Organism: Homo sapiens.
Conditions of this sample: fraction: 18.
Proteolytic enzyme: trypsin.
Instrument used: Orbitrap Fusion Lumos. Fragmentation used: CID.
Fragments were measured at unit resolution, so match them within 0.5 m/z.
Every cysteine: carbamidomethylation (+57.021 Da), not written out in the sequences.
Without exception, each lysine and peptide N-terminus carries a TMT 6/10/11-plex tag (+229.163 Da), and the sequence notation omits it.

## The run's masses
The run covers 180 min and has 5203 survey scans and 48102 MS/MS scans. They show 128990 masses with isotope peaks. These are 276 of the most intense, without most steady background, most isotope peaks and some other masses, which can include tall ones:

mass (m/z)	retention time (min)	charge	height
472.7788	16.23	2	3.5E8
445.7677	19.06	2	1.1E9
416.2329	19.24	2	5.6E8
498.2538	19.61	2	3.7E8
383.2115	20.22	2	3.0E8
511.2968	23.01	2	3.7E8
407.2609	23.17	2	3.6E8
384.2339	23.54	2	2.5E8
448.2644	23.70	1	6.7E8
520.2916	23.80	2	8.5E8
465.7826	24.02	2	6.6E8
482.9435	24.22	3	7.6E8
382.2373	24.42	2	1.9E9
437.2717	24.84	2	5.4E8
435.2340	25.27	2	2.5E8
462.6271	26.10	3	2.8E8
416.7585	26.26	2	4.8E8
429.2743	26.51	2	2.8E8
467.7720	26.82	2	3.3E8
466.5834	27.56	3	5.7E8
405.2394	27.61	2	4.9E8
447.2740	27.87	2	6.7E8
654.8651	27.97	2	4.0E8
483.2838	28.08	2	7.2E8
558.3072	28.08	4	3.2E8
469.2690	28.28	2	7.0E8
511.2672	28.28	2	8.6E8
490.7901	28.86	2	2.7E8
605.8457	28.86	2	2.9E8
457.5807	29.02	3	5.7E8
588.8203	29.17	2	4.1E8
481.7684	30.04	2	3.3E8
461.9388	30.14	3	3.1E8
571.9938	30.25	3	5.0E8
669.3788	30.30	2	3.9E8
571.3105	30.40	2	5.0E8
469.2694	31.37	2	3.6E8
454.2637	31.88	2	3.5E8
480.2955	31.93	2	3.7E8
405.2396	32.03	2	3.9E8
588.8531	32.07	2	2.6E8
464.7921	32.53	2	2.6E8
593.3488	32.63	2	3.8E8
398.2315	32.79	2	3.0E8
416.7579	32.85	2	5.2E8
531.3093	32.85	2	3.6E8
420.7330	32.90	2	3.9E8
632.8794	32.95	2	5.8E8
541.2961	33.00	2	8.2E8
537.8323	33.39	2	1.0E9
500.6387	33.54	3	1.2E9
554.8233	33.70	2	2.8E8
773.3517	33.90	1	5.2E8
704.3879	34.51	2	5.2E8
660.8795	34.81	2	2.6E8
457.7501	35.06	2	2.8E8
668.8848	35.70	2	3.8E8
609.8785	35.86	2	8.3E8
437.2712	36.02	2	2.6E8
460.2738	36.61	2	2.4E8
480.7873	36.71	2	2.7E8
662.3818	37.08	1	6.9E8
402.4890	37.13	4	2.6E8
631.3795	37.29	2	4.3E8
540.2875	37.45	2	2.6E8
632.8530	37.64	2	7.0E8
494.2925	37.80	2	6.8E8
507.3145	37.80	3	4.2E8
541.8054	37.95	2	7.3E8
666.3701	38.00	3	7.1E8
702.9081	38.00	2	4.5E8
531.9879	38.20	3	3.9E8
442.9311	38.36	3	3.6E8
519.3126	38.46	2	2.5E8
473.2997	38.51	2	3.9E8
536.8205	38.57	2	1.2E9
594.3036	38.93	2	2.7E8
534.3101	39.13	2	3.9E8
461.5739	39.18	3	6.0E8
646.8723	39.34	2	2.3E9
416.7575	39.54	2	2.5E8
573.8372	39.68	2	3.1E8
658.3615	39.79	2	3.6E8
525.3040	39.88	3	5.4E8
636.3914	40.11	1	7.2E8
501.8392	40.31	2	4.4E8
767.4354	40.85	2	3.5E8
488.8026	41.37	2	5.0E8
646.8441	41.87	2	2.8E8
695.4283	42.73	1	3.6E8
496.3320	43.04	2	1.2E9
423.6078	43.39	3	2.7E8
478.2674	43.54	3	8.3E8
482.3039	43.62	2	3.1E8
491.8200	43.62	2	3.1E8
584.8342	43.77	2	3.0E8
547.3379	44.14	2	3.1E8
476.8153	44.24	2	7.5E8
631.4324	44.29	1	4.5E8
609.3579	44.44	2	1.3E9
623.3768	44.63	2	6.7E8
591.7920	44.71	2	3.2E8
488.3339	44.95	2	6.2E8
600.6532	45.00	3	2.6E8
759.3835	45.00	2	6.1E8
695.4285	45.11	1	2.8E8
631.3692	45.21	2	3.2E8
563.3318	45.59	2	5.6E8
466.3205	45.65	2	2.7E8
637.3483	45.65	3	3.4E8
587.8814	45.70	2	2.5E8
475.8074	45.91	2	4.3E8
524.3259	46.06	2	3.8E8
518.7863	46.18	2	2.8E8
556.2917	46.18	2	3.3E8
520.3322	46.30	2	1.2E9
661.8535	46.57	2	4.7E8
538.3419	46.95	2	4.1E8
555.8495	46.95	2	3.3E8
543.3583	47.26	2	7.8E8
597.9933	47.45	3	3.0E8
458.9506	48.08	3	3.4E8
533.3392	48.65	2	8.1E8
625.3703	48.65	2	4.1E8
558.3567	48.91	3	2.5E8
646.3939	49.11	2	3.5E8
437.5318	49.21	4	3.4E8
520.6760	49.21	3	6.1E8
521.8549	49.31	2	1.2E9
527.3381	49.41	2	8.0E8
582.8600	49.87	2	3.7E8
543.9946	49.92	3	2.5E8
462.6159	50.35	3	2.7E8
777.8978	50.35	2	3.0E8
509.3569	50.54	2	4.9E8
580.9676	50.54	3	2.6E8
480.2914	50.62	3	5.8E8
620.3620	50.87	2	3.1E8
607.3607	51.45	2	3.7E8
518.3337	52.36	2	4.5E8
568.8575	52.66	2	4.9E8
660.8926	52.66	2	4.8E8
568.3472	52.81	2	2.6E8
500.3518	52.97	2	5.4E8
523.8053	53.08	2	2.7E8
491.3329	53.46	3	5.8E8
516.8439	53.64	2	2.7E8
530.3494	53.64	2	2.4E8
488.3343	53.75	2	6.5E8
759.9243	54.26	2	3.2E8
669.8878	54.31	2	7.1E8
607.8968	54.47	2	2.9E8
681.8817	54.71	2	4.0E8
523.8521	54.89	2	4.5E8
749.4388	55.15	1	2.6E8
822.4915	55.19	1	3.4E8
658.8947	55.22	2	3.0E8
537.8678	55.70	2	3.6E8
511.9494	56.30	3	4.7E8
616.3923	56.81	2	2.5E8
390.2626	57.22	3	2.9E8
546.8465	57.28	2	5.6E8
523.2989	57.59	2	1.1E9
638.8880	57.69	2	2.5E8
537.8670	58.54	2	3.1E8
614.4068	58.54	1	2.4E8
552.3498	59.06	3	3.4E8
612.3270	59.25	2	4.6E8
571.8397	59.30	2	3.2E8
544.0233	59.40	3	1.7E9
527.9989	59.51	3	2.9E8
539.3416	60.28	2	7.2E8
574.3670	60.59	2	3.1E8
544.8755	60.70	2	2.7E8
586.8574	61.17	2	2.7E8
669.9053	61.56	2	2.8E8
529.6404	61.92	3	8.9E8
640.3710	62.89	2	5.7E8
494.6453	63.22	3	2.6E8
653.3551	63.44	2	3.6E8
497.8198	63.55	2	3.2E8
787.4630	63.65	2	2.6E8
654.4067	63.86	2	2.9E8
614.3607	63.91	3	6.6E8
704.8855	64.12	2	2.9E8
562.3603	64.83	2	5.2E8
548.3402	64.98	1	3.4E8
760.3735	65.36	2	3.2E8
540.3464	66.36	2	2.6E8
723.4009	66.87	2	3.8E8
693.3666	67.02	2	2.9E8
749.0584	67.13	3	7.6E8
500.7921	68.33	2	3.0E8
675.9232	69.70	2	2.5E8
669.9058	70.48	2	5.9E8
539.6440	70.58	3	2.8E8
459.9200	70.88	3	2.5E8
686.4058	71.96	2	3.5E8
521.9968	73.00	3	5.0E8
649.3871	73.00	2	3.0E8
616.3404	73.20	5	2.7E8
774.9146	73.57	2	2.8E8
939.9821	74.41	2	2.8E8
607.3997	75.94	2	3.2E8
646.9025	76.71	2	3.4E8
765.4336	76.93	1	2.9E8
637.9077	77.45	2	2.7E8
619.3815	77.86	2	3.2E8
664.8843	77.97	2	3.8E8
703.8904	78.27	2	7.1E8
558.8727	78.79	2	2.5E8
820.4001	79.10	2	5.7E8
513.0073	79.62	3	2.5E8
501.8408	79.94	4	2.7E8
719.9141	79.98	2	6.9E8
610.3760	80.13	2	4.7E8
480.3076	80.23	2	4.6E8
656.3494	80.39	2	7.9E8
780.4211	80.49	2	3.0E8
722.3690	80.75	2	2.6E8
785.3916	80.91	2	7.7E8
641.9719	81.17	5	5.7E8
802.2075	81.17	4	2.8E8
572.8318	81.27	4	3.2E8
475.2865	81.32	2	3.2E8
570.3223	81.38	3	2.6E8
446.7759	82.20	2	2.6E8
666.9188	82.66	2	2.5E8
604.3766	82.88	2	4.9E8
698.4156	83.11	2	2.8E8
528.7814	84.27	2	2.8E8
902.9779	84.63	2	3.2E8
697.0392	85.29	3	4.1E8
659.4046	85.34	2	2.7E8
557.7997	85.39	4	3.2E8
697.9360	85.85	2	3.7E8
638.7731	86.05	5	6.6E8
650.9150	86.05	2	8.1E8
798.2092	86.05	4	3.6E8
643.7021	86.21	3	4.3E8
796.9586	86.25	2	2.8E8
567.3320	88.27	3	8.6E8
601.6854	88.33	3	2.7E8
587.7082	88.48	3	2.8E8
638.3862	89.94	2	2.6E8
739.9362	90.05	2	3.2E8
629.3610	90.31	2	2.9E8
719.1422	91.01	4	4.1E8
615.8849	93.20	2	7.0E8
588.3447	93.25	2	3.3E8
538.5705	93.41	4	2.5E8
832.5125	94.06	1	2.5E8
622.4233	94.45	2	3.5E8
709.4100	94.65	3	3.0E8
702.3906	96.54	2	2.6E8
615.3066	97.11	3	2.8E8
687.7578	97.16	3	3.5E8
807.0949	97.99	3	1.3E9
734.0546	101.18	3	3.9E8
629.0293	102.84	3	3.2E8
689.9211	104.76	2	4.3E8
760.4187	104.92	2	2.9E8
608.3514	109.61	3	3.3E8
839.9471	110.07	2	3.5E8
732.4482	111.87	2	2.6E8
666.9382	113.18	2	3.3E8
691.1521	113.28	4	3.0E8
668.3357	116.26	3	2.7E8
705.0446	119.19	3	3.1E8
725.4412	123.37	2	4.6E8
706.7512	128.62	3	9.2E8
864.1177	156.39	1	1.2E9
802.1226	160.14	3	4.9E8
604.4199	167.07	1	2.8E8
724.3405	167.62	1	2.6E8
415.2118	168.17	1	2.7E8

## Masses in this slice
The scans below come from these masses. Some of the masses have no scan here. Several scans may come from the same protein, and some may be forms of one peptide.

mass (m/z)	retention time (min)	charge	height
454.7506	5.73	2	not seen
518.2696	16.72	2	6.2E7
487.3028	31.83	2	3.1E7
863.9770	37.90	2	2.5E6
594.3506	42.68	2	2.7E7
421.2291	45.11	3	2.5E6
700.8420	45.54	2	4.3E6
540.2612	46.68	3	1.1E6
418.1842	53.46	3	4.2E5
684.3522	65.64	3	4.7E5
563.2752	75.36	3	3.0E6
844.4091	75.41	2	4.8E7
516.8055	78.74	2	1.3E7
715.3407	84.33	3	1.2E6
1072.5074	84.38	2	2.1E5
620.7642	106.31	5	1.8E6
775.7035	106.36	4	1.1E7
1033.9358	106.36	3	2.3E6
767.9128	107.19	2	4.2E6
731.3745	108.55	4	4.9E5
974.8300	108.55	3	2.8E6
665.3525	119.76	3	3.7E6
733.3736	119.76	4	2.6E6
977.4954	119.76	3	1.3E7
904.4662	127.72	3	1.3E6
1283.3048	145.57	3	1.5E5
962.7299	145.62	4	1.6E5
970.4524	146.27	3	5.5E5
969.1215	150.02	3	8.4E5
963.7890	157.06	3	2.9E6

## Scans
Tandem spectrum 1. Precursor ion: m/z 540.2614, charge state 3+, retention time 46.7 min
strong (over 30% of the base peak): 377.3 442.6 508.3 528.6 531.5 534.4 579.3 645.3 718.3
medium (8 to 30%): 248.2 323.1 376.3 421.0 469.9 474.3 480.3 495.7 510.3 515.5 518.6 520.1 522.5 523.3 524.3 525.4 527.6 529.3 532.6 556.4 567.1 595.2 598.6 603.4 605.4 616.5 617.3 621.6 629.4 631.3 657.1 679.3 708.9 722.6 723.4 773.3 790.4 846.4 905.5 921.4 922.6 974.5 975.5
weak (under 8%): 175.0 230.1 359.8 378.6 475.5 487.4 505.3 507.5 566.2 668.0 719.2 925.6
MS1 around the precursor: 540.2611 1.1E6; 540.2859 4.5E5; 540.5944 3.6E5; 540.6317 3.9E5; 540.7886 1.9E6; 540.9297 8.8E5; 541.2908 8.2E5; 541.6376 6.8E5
Hits:
1) LMEDQQHMAMR | secure
Source protein: MHC class II regulatory factor RFX1 (RFX1, P22670)
Marked peaks:
175.0 y1
323.1 y5^2+
359.8 b4^2+
377.3 y3
474.3 b2
508.3 y4
534.4 precursor-18^3+
556.4 b7^2+
603.4 b3
645.3 y5
718.3 b4
719.2 b4 13C
773.3 y6
846.4 b5
974.5 b6
975.5 b6 13C

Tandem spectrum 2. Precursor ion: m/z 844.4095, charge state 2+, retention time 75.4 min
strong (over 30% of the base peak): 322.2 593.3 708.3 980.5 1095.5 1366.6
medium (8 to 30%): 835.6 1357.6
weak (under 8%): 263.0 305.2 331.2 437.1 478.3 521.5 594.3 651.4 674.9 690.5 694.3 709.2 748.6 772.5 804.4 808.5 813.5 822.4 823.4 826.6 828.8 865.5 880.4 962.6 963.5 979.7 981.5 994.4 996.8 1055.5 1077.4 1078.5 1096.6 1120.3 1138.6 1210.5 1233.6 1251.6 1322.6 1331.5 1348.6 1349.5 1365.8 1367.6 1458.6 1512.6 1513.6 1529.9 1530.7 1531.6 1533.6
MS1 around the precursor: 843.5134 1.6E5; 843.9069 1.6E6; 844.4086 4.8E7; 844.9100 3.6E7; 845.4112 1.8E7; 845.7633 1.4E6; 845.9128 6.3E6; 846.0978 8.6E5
Hits:
1) TFDTNGDGTIDFR | secure
Source protein: Hippocalcin-like protein 1 (HPCAL1, P37235)
Marked peaks:
305.2 y2-17
322.2 y2
331.2 b1
478.3 b2
593.3 b3
594.3 b3 13C
708.3 y6
709.2 y6 13C
808.5 b5
835.6 precursor-18^2+
865.5 b6
963.5 b7-17
980.5 b7
981.5 b7 13C
994.4 y9
1095.5 y10
1096.6 y10 13C
1138.6 b9
1210.5 y11
1233.6 b10-18
1251.6 b10
1348.6 b11-18
1349.5 b11-18 13C
1357.6 y12
1366.6 b11
1367.6 b11 13C
1513.6 b12

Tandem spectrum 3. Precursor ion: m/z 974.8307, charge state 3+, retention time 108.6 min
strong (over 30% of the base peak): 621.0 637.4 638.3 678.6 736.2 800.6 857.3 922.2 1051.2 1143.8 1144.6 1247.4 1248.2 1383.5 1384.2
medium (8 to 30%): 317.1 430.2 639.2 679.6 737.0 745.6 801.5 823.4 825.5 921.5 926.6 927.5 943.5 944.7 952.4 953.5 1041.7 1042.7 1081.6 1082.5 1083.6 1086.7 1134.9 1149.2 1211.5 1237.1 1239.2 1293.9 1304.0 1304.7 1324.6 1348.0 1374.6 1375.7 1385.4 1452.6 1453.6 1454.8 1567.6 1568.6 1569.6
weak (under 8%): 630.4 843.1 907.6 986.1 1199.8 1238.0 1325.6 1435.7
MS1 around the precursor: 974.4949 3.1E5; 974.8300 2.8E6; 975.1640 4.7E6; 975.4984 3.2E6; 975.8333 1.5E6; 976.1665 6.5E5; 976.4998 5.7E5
Hits:
1) SIPVKGAEDDELEEEADWIYR | secure
Source protein: Transcription elongation factor SPT6 (SUPT6H, Q7KZ85)
Marked peaks:
317.1 b1
430.2 b2
621.0 b8^2+
637.4 y4
678.6 b9^2+
736.2 b10^2+
800.6 b11^2+
823.4 y6
857.3 b12^2+
921.5 b13^2+
952.4 y7
986.1 b14^2+
1041.7 b15-18^2+
1081.6 y8
1143.8 b17^2+
1149.2 y17^2+
1237.1 b18^2+
1247.4 y19^2+
1304.0 y20^2+
1374.6 b20^2+
1435.7 y11-17
1452.6 y11
1567.6 y12
1568.6 y12 13C

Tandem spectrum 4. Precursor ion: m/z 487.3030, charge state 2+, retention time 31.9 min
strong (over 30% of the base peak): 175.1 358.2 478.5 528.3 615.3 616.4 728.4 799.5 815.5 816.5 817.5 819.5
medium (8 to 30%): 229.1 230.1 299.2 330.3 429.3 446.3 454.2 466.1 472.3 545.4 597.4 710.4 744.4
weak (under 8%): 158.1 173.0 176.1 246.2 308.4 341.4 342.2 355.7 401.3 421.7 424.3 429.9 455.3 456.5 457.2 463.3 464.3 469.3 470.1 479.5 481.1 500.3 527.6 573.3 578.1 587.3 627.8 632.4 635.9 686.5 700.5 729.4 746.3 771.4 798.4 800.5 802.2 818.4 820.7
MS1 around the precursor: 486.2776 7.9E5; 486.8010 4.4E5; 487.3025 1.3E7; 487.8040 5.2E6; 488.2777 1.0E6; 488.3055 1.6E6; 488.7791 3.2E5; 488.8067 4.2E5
Hits:
1) QAVSLAR | secure
Source protein: Transcription elongation factor SPT6 (SUPT6H, Q7KZ85)
Marked peaks:
158.1 y1-17
175.1 y1
229.1 y2-17
246.2 y2
330.3 a1
342.2 y3-17
358.2 b1
401.3 a2
429.3 b2
446.3 y4
478.5 precursor-18^2+
500.3 a3
528.3 b3
545.4 y5
587.3 a4
597.4 b4-18
615.3 b4
616.4 y6
700.5 a5
710.4 b5-18
728.4 b5
729.4 b5 13C
799.5 b6
800.5 b6 13C

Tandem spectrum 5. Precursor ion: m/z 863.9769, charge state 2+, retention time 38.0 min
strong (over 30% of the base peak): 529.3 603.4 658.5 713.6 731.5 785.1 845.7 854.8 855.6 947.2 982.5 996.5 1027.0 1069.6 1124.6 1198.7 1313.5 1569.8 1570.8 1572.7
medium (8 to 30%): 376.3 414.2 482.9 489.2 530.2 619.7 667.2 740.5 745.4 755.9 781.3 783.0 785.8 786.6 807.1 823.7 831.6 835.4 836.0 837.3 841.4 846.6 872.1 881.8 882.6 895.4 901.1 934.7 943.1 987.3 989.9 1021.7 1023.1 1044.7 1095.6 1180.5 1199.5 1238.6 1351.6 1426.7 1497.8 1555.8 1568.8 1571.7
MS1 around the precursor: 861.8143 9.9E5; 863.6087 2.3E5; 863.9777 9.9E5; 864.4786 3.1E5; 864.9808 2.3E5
Hits:
1) ALDESHNQNLK | secure
Source protein: Serine/threonine-protein kinase 10 (STK10, O94804)
Marked peaks:
376.3 y1
414.2 b2
529.3 b3
530.2 b3 13C
603.4 y3
658.5 b4
731.5 y4
745.4 b5
845.7 y5
846.6 y5 13C
854.8 precursor-18^2+
882.6 b6
982.5 y6
996.5 b7
1069.6 y7
1124.6 b8
1198.7 y8
1199.5 y8 13C
1238.6 b9
1313.5 y9
1351.6 b10
1426.7 y10

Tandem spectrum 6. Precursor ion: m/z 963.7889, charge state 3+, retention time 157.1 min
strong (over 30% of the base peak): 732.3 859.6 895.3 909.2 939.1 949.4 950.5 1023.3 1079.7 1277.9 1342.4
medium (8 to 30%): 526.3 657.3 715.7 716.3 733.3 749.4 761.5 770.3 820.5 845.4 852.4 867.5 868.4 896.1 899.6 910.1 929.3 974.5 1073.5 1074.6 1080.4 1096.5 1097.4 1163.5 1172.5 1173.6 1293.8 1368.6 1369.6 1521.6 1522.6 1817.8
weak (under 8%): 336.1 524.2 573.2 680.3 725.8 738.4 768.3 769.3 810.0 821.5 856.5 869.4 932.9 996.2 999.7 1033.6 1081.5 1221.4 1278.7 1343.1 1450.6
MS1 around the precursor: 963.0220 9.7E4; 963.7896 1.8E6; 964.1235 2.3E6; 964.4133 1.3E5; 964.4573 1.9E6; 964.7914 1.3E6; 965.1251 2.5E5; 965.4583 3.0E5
Hits:
1) WDFAAEPEDCAPVVVELPEGIEMG | probable
Source protein: Protein AAR2 homolog (AAR2, Q9Y312)
Marked peaks:
336.1 y3
725.8 b10^2+
732.3 y7
733.3 y7 13C
749.4 b4
761.5 b11^2+
810.0 b12^2+
820.5 b5
821.5 b5 13C
845.4 y8
859.6 b13^2+
909.2 b14^2+
949.4 b6
950.5 b6 13C
974.5 y9
1023.3 b16^2+
1073.5 y10
1074.6 y10 13C
1079.7 b17^2+
1172.5 y11
1173.6 y11 13C
1221.4 b20^2+
1277.9 b21^2+
1342.4 b22^2+
1368.6 y13
1369.6 y13 13C
1450.6 b10
1521.6 b11
1522.6 b11 13C

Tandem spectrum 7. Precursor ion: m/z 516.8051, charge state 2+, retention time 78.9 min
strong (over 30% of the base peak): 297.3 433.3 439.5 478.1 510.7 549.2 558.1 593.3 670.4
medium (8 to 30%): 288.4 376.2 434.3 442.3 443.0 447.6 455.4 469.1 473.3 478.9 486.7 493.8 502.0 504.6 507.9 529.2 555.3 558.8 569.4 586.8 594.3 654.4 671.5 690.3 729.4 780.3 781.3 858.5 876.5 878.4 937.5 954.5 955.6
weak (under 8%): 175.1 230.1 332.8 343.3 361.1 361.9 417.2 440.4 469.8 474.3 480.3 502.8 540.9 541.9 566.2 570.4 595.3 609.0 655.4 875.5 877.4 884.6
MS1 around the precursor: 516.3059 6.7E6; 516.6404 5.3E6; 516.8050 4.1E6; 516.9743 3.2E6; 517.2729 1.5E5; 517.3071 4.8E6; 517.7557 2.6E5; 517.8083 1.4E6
Hits: no confident match

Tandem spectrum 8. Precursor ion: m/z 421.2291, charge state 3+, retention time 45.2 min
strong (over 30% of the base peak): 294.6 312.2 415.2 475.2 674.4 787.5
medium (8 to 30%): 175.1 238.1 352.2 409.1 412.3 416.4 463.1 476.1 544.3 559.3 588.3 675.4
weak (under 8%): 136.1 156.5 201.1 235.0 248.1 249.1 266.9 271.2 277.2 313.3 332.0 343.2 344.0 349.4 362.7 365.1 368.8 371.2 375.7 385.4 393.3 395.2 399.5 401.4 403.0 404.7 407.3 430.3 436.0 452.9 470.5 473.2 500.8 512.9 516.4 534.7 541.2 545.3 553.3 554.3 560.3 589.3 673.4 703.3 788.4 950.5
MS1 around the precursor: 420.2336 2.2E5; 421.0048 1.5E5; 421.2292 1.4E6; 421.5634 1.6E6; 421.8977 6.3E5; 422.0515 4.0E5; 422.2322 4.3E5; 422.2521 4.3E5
Hits:
1) LSEDLYHR | secure
Source protein: Chondroitin sulfate synthase 2 (CHPF, Q8IZ52)
Marked peaks:
136.1 imm(Y)
175.1 y1
238.1 y3^2+
294.6 y4^2+
312.2 y2
343.2 b1
352.2 y5^2+
412.3 b2-18
415.2 precursor-18^3+
430.3 b2
475.2 y3
476.1 y3 13C
544.3 b7^2+
559.3 b3
560.3 b3 13C
588.3 y4
589.3 y4 13C
674.4 b4
675.4 b4 13C
703.3 y5
787.5 b5
788.4 b5 13C
950.5 b6

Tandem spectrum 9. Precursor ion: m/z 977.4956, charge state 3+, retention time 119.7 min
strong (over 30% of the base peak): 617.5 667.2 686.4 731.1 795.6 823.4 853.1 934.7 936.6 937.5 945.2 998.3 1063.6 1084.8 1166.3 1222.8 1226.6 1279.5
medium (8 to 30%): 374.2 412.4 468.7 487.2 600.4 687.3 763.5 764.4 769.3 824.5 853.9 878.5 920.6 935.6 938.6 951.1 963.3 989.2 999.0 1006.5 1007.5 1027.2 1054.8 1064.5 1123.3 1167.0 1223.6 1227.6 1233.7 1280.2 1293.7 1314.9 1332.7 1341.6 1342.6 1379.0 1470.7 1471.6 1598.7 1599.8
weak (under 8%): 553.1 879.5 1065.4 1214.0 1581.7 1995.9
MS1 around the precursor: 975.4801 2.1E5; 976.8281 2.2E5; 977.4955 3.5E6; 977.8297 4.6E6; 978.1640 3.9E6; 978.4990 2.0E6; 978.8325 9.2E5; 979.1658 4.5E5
Hits:
1) DILDHLPAEVQEDYGQDYILAQR | secure
Source protein: 17-beta-hydroxysteroid dehydrogenase type 2 (HSD17B2, P37059)
Marked peaks:
374.2 y3
412.4 b5^2+
468.7 b6^2+
487.2 y4
553.1 b8^2+
600.4 y5
617.5 b9^2+
667.2 b10^2+
686.4 b4
687.3 b4 13C
731.1 b11^2+
763.5 y6
764.4 y6 13C
795.6 b12^2+
823.4 b5
824.5 b5 13C
853.1 b13^2+
878.5 y7
879.5 y7 13C
934.7 b14^2+
936.6 b6
937.5 b6 13C
963.3 b15^2+
989.2 y17-18^2+
998.3 y17^2+
1006.5 y8
1007.5 y8 13C
1027.2 b16^2+
1054.8 y18^2+
1063.6 y9
1064.5 y9 13C
1084.8 b17^2+
1123.3 y19^2+
1166.3 b18^2+
1222.8 b19^2+
1226.6 y10
1227.6 y10 13C
1233.7 b9
1279.5 b20^2+
1293.7 y22^2+
1314.9 b21^2+
1332.7 b10
1341.6 y11
1342.6 y11 13C
1379.0 b22^2+
1470.7 y12
1471.6 y12 13C
1581.7 y13-17
1598.7 y13
1599.8 y13 13C

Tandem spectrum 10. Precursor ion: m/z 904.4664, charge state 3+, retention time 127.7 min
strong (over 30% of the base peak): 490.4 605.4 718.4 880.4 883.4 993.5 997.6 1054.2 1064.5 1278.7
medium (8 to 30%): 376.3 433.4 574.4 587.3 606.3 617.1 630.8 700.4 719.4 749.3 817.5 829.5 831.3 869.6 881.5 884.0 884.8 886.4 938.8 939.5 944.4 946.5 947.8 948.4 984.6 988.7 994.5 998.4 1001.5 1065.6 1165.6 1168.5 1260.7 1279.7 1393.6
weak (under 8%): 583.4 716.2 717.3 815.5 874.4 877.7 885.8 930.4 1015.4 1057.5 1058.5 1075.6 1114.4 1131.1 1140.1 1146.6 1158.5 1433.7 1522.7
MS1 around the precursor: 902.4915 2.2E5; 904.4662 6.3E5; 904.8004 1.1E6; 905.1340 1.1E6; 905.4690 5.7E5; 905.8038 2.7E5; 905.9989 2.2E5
Hits:
1) QDYLMLATLDENEEVIDGGK | secure
Source protein: CCAAT/enhancer-binding protein zeta (CEBPZ, Q03701)
Marked peaks:
376.3 y1
433.4 y2
490.4 y3
583.4 b8^2+
587.3 y4-18
605.4 y4
606.3 y4 13C
700.4 y5-18
717.3 y11^2+
718.4 y5
719.4 y5 13C
749.3 b4
815.5 y13-18^2+
817.5 y6
874.4 b13-18^2+
880.4 b5
881.5 b5 13C
883.4 b13^2+
946.5 y7
948.4 b14^2+
988.7 b15-18^2+
993.5 b6
994.5 b6 13C
997.6 b15^2+
1054.2 b16^2+
1057.5 y8-18
1058.5 y8-17
1064.5 b7
1065.6 b7 13C
1075.6 y8
1131.1 b18-18^2+
1140.1 b18^2+
1165.6 b8
1168.5 b19^2+ or y19-18^2+
1260.7 b9-18
1278.7 b9
1279.7 b9 13C
1393.6 b10
1433.7 y11
1522.7 b11

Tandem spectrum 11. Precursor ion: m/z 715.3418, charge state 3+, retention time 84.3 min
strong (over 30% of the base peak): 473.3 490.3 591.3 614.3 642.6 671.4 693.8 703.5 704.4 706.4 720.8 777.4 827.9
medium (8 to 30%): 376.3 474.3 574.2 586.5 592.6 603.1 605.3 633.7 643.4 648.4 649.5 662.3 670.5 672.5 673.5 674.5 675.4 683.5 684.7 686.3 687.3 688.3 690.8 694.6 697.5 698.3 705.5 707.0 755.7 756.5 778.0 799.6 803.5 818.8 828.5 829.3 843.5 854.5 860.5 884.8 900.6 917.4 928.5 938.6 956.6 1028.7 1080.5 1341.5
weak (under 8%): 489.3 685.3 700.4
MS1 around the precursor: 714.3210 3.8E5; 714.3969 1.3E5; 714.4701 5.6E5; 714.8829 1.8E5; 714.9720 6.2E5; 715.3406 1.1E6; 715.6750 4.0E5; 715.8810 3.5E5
Hits:
1) SDSEGPYDFGGVLTNSNR | secure
Source protein: Protein SCAI (SCAI, Q8N9R8)
Marked peaks:
376.3 y3
490.3 y4
574.2 y5-17
591.3 y5
605.3 b9-18^2+
614.3 b9^2+
642.6 b10^2+
648.4 b4
662.3 b11-18^2+
671.4 b11^2+
686.3 y6-18
687.3 b5-18 or y6-17
704.4 y6
705.5 y6 13C
720.8 b12^2+ or y13^2+
777.4 b13^2+
803.5 y7
827.9 b14^2+
843.5 y8-17
860.5 y8
917.4 y9
928.5 b16^2+
1080.5 b8
1341.5 b11

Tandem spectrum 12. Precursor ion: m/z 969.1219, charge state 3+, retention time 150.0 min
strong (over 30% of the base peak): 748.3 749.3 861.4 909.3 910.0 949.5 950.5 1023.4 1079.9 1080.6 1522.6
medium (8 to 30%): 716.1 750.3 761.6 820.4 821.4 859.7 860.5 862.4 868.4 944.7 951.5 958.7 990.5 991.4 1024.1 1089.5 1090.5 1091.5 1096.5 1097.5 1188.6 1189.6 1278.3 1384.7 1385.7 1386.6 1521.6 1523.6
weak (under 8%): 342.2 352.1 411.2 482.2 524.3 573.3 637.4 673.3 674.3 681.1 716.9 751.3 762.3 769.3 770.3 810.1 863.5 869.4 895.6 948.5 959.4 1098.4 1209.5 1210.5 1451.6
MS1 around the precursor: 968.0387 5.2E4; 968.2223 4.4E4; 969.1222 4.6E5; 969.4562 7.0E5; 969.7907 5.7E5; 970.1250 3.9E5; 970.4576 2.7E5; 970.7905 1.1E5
Compared with scan 6, the neutral mass is about 16.00 Da heavier. The peaks in common include that scan's b5, b6, b11, b12^2+, b13^2+, b14^2+, b16^2+ and b17^2+. Shifted by that mass: scan 6's y3 to 352.1, y7 to 748.3, y8 to 861.4, y9 to 990.5, y10 to 1089.5.
Hits:
1) WDFAAEPEDCAPVVVELPEGIEM[Oxidation]G | probable
Source protein: Protein AAR2 homolog (AAR2, Q9Y312)
Marked peaks:
352.1 y3
748.3 y7
810.1 b12^2+
820.4 b5
821.4 b5 13C
859.7 b13^2+
861.4 y8
862.4 y8 13C
909.3 b14^2+
949.5 b6
958.7 b15^2+
990.5 y9
1023.4 b16^2+
1079.9 b17^2+
1089.5 y10
1188.6 y11
1384.7 y13
1521.6 b11

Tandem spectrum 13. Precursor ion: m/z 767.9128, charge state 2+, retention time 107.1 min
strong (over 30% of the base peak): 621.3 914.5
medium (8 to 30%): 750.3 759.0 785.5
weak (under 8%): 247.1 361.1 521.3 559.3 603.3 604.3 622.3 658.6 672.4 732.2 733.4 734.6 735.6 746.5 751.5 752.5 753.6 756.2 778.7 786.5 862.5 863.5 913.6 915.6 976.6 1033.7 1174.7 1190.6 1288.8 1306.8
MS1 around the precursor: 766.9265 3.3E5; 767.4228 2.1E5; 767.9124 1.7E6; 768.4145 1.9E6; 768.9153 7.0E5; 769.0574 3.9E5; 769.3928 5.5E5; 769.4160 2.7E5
Hits:
1) DM[Oxidation]EYYLVK | outside chance
2) MGAMEINRNIR as its M+1 isotope | outside chance
More than one peptide fits the precursor and some of the fragments.
Source protein: Histone-lysine N-methyltransferase SUV39H2 (SUV39H2, Q9H5I1), if the peptide is right
Marked peaks, assuming the first:
604.3 b3-17
621.3 b3
622.3 b3 13C
759.0 precursor-18^2+
914.5 y5
915.6 y5 13C

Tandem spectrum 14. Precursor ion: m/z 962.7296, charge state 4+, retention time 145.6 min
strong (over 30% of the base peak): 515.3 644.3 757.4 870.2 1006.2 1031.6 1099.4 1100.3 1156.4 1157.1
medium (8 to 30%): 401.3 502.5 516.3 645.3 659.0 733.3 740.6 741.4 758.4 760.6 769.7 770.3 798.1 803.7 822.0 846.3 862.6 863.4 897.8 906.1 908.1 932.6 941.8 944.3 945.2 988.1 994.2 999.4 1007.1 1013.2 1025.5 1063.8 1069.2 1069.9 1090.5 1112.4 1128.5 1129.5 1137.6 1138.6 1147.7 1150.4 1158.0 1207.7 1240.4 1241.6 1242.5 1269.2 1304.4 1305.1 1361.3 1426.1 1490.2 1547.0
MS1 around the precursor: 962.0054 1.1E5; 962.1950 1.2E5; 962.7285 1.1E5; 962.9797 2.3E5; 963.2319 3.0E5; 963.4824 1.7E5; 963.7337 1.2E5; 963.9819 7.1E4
Hits:
1) KMAVDALEYDESAEDANPAGALEEILENPER | secure
Source protein: Transcription elongation factor SPT6 (SUPT6H, Q7KZ85)
Marked peaks:
401.3 y3
502.5 b5^2+
515.3 y4
516.3 y4 13C
644.3 y5
645.3 y5 13C
659.0 b8^2+
740.6 b9^2+
757.4 y6
758.4 y6 13C
798.1 b10^2+
862.6 b11^2+
906.1 b12^2+
941.8 b13^2+
999.4 y8
1006.2 b14^2+
1063.8 b15^2+
1099.4 b16^2+
1128.5 y9
1129.5 y9 13C
1156.4 b17^2+
1240.4 b19^2+
1241.6 y10
1242.5 y10 13C
1304.4 b21^2+
1490.2 b24^2+

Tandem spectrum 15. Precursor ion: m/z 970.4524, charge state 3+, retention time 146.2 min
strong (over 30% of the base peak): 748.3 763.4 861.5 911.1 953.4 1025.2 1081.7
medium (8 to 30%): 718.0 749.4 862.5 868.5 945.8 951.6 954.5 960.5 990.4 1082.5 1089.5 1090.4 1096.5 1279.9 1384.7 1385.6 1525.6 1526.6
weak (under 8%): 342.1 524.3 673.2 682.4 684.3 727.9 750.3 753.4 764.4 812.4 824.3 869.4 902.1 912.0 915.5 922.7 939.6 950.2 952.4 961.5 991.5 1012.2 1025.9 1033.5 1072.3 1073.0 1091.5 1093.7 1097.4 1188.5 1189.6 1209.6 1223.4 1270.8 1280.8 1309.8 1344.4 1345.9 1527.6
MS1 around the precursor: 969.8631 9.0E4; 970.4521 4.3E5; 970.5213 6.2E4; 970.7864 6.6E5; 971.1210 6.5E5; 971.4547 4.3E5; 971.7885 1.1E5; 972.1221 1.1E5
Hits:
1) W[Trp->Kynurenin]DFAAEPEDCAPVVVELPEGIEM[Oxidation]G | outside chance
Source protein: Protein AAR2 homolog (AAR2, Q9Y312), if the peptide is right
Marked peaks:
682.4 b3
748.3 y7
749.4 y7 13C
753.4 b4
763.4 b11^2+
824.3 b5
861.5 b13^2+ or y8
911.1 b14^2+
951.6 b15-18^2+
953.4 b6
954.5 b6 13C
960.5 b15^2+
990.4 y9
991.5 y9 13C
1025.2 b16^2+
1081.7 b17^2+
1089.5 y10
1090.4 y10 13C
1188.5 y11
1279.9 b21^2+
1384.7 y13
1385.6 y13 13C
1525.6 b11
1526.6 b11 13C

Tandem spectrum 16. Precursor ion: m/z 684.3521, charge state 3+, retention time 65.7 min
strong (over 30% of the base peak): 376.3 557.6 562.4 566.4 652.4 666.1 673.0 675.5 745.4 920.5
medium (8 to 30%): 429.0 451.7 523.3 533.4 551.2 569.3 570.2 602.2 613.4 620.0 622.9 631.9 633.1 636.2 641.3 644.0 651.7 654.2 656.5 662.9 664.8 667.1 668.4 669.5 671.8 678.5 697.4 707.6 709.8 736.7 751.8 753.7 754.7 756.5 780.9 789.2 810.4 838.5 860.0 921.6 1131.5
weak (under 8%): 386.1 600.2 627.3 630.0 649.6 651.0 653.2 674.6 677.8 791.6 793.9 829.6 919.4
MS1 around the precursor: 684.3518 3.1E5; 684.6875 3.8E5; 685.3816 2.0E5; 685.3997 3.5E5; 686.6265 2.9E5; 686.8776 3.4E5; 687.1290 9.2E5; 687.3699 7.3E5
Hits:
1) SSTNTSLPDDNGAWK | secure
Source protein: NK-tumor recognition protein (NKTR, P30414)
Marked peaks:
376.3 y1
386.1 b2-18
562.4 y2
566.4 y8^2+
602.2 b4-17
622.9 y9^2+
666.1 y10^2+
678.5 precursor-18^3+
709.8 b12^2+
745.4 b13^2+
829.6 b14-18^2+
838.5 b14^2+
919.4 y6
920.5 b7
921.6 b7 13C
1131.5 y8

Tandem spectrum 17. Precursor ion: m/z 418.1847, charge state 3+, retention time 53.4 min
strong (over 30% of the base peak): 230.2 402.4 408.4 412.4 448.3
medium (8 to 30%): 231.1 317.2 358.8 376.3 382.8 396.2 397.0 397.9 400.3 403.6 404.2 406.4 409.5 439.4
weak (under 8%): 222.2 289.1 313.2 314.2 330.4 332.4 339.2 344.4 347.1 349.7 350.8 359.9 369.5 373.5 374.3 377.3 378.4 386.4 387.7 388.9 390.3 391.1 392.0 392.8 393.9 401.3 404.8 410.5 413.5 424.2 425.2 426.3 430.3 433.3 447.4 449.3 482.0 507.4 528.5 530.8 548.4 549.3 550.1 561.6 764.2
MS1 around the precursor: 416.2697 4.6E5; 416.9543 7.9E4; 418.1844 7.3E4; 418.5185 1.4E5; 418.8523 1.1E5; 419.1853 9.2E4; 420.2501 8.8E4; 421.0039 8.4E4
Hits: no peptide assigned

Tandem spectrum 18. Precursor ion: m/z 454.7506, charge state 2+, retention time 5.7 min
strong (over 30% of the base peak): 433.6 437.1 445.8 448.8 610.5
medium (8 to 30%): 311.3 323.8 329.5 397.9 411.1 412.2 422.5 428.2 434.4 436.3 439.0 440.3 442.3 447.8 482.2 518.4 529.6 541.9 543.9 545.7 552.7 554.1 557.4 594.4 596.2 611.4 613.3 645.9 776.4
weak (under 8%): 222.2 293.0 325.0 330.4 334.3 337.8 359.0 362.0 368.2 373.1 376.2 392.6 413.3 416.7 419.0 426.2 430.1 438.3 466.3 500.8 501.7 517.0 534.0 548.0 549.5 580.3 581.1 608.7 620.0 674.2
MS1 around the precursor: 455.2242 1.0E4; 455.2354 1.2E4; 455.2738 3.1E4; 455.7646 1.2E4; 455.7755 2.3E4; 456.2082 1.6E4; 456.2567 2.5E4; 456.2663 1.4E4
Hits: no confident match

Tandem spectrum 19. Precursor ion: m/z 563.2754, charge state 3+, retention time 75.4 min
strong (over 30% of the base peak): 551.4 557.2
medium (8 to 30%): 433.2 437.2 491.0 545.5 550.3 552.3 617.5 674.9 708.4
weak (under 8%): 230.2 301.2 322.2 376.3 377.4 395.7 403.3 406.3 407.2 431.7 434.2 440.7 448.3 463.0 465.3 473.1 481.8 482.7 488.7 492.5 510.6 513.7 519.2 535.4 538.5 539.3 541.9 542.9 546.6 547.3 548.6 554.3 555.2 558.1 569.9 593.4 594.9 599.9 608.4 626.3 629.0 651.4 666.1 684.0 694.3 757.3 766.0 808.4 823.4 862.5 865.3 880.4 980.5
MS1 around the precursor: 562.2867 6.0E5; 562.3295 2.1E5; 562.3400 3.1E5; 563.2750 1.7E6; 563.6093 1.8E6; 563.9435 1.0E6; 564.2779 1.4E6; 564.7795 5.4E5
Same neutral mass as scan 2, in a different charge state and at about the same time. Shared peaks include that scan's b3, b5, b7, y2 and y6.
Hits:
1) TFDTNGDGTIDFR | secure
Source protein: Hippocalcin-like protein 1 (HPCAL1, P37235)
Marked peaks:
322.2 y2
433.2 b6^2+
437.2 y3
440.7 y8^2+
491.0 b7^2+
550.3 y4
557.2 precursor-18^3+
569.9 b9^2+
593.4 b3
617.5 b10-18^2+
626.3 b10^2+
651.4 y5
674.9 b11-18^2+
694.3 b4
708.4 y6
808.4 b5
823.4 y7
880.4 y8
980.5 b7

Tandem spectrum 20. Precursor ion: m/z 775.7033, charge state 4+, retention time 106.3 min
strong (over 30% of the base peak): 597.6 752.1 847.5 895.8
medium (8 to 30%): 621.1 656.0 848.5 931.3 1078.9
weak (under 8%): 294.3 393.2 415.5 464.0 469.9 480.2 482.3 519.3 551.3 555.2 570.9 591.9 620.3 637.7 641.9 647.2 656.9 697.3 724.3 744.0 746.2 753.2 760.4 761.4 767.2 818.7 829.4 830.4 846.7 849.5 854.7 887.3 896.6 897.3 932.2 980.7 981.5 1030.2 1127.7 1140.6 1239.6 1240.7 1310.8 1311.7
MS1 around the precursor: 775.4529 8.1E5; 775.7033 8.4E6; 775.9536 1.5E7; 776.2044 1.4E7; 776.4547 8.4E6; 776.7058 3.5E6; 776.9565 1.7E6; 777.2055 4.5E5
Hits:
1) SLQTTSPPVVAPGNENGLAVPVPLRK | secure
Source protein: Serine/threonine-protein kinase 10 (STK10, O94804)
Marked peaks:
597.6 y15^3+
621.1 y16^3+
656.0 b11^2+
697.3 y11^2+
752.1 y20^3+
760.4 b5
761.4 b5 13C
818.7 y13^2+
829.4 b6-18
830.4 b6-18 13C
847.5 b6
848.5 b6 13C
895.8 y15^2+
931.3 y16^2+ or b17-18^2+
980.7 y17^2+
1078.9 y19^2+
1239.6 b10
1240.7 b10 13C
1310.8 b11
1311.7 b11 13C

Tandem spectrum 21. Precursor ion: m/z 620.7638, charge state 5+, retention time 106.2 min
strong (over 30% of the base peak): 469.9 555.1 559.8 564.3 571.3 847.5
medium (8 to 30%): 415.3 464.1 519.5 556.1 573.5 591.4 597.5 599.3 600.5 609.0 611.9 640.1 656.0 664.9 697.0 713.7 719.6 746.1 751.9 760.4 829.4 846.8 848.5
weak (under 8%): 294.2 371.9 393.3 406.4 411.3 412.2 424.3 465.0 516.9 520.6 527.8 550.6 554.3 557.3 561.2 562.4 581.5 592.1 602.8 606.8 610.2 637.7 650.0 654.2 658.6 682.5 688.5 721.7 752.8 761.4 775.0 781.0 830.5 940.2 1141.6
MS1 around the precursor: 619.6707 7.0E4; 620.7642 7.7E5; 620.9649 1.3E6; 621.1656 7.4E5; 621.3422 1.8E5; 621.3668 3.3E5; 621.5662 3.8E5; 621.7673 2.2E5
The same neutral mass as scan 20, at another charge and at about the same time. The peaks in common include that scan's b5, b11^2+, y11^2+, y15^3+ and y20^3+.
Hits:
1) SLQTTSPPVVAPGNENGLAVPVPLRK | secure
Source protein: Serine/threonine-protein kinase 10 (STK10, O94804)
Marked peaks:
469.9 y6^2+
519.5 y7^2+
555.1 y8^2+
597.5 y15^3+
640.1 y10^2+
656.0 b11^2+
697.0 y11^2+
719.6 y19^3+
751.9 y20^3+
760.4 b5
761.4 b5 13C
829.4 b6-18
846.8 y14^2+
940.2 b17^2+

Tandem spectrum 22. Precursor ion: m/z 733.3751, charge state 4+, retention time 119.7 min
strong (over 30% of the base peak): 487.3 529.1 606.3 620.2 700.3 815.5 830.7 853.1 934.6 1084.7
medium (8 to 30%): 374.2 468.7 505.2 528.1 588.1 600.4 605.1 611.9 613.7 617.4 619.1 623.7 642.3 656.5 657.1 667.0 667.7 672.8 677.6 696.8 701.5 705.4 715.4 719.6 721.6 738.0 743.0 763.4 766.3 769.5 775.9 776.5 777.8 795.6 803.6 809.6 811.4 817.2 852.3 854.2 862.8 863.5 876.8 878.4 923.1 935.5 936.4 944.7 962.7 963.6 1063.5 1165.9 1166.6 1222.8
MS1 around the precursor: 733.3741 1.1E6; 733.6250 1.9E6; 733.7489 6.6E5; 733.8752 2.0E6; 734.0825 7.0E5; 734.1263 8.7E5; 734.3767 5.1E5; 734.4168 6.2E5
The same neutral mass as scan 9, in a different charge state and at about the same time. The peaks in common include that scan's b17^2+, b19^2+, y3, y4, y5, y6, y7 and y9.
Hits:
1) DILDHLPAEVQEDYGQDYILAQR | secure
Source protein: 17-beta-hydroxysteroid dehydrogenase type 2 (HSD17B2, P37059)
Marked peaks:
374.2 y3
487.3 y4
600.4 y5
617.4 b9^2+
667.0 b10^2+
763.4 y6
795.6 b12^2+
853.1 b13^2+
878.4 y7
934.6 b14^2+
936.4 b6
1063.5 y9
1084.7 b17^2+
1222.8 b19^2+

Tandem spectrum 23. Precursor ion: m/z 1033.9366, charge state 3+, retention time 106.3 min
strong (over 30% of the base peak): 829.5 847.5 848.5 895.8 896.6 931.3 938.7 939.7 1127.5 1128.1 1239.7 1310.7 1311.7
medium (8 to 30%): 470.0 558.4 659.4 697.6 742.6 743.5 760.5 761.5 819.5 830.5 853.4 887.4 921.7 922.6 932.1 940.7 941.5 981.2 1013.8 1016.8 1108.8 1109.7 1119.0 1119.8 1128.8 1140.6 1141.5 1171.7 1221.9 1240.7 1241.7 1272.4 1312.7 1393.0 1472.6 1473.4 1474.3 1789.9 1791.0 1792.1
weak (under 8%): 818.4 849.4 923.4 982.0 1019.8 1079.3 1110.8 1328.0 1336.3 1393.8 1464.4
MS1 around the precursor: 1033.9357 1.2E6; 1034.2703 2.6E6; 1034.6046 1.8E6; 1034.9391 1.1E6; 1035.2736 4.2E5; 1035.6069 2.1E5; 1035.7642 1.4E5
Same neutral mass as scan 20, at another charge and at about the same time. The peaks in common include scan 20's b5, b6, b10, b11, y13^2+ and y15^2+.
Hits:
1) SLQTTSPPVVAPGNENGLAVPVPLRK | secure
Source protein: Serine/threonine-protein kinase 10 (STK10, O94804)
Marked peaks:
470.0 y6^2+
558.4 b3
659.4 b4
742.6 y4
760.5 b5
761.5 b5 13C
818.4 y13^2+
819.5 a6
829.5 b6-18
847.5 b6
848.5 b6 13C
895.8 y15^2+
921.7 y6-17
922.6 y6-17 13C
931.3 y16^2+
938.7 y6
939.7 y6 13C
1019.8 y7-18
1108.8 y8
1127.5 y20^2+
1140.6 b9
1221.9 y9
1239.7 b10
1240.7 b10 13C
1310.7 b11
1336.3 y24^2+
1393.0 y11
1393.8 y11 13C
1789.9 y15

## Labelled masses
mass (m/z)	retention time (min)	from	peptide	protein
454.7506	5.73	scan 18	not assigned	-
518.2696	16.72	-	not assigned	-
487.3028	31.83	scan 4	QAVSLAR	SUPT6H
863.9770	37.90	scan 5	ALDESHNQNLK	STK10
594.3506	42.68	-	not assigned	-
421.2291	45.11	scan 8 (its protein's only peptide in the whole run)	LSEDLYHR	CHPF (rests on one peptide)
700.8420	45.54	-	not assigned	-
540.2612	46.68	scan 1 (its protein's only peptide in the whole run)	LMEDQQHMAMR	RFX1 (rests on one peptide)
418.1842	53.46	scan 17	not assigned	-
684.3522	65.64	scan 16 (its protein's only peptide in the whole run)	SSTNTSLPDDNGAWK	NKTR (rests on one peptide)
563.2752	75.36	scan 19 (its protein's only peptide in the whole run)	TFDTNGDGTIDFR	HPCAL1 (rests on one peptide)
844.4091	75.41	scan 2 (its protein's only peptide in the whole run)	TFDTNGDGTIDFR	HPCAL1 (rests on one peptide)
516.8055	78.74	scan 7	not assigned	-
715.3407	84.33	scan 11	SDSEGPYDFGGVLTNSNR	SCAI
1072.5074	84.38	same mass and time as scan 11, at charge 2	SDSEGPYDFGGVLTNSNR	SCAI
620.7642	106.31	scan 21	SLQTTSPPVVAPGNENGLAVPVPLRK	STK10
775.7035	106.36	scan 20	SLQTTSPPVVAPGNENGLAVPVPLRK	STK10
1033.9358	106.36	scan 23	SLQTTSPPVVAPGNENGLAVPVPLRK	STK10
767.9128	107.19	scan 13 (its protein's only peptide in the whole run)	DM[Oxidation]EYYLVK (only a guess)	SUV39H2, if the peptide is right (rests on one peptide)
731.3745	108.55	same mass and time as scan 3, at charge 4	SIPVKGAEDDELEEEADWIYR	SUPT6H
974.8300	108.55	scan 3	SIPVKGAEDDELEEEADWIYR	SUPT6H
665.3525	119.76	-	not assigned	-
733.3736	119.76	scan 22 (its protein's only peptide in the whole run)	DILDHLPAEVQEDYGQDYILAQR	HSD17B2 (rests on one peptide)
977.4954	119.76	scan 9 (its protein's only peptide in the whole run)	DILDHLPAEVQEDYGQDYILAQR	HSD17B2 (rests on one peptide)
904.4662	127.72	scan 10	QDYLMLATLDENEEVIDGGK	CEBPZ
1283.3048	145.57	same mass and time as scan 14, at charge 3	KMAVDALEYDESAEDANPAGALEEILENPER	SUPT6H
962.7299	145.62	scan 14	KMAVDALEYDESAEDANPAGALEEILENPER	SUPT6H
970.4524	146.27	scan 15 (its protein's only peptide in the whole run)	W[Trp->Kynurenin]DFAAEPEDCAPVVVELPEGIEM[Oxidation]G (only a guess)	AAR2, if the peptide is right (rests on one peptide)
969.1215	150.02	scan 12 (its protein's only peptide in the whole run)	WDFAAEPEDCAPVVVELPEGIEM[Oxidation]G	AAR2 (rests on one peptide)
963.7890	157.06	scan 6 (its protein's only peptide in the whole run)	WDFAAEPEDCAPVVVELPEGIEMG	AAR2 (rests on one peptide)

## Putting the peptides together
- Scans 3, 4 and 14: 3 peptides of Transcription elongation factor SPT6 (SUPT6H, Q7KZ85). These scans cover residues 302-322, 912-918 and 1068-1098 of its 1726 residues.
- Scans 5, 20, 21 and 23: 2 peptides of Serine/threonine-protein kinase 10 (STK10, O94804). These scans cover residues 387-412 and 901-911 of its 968 residues.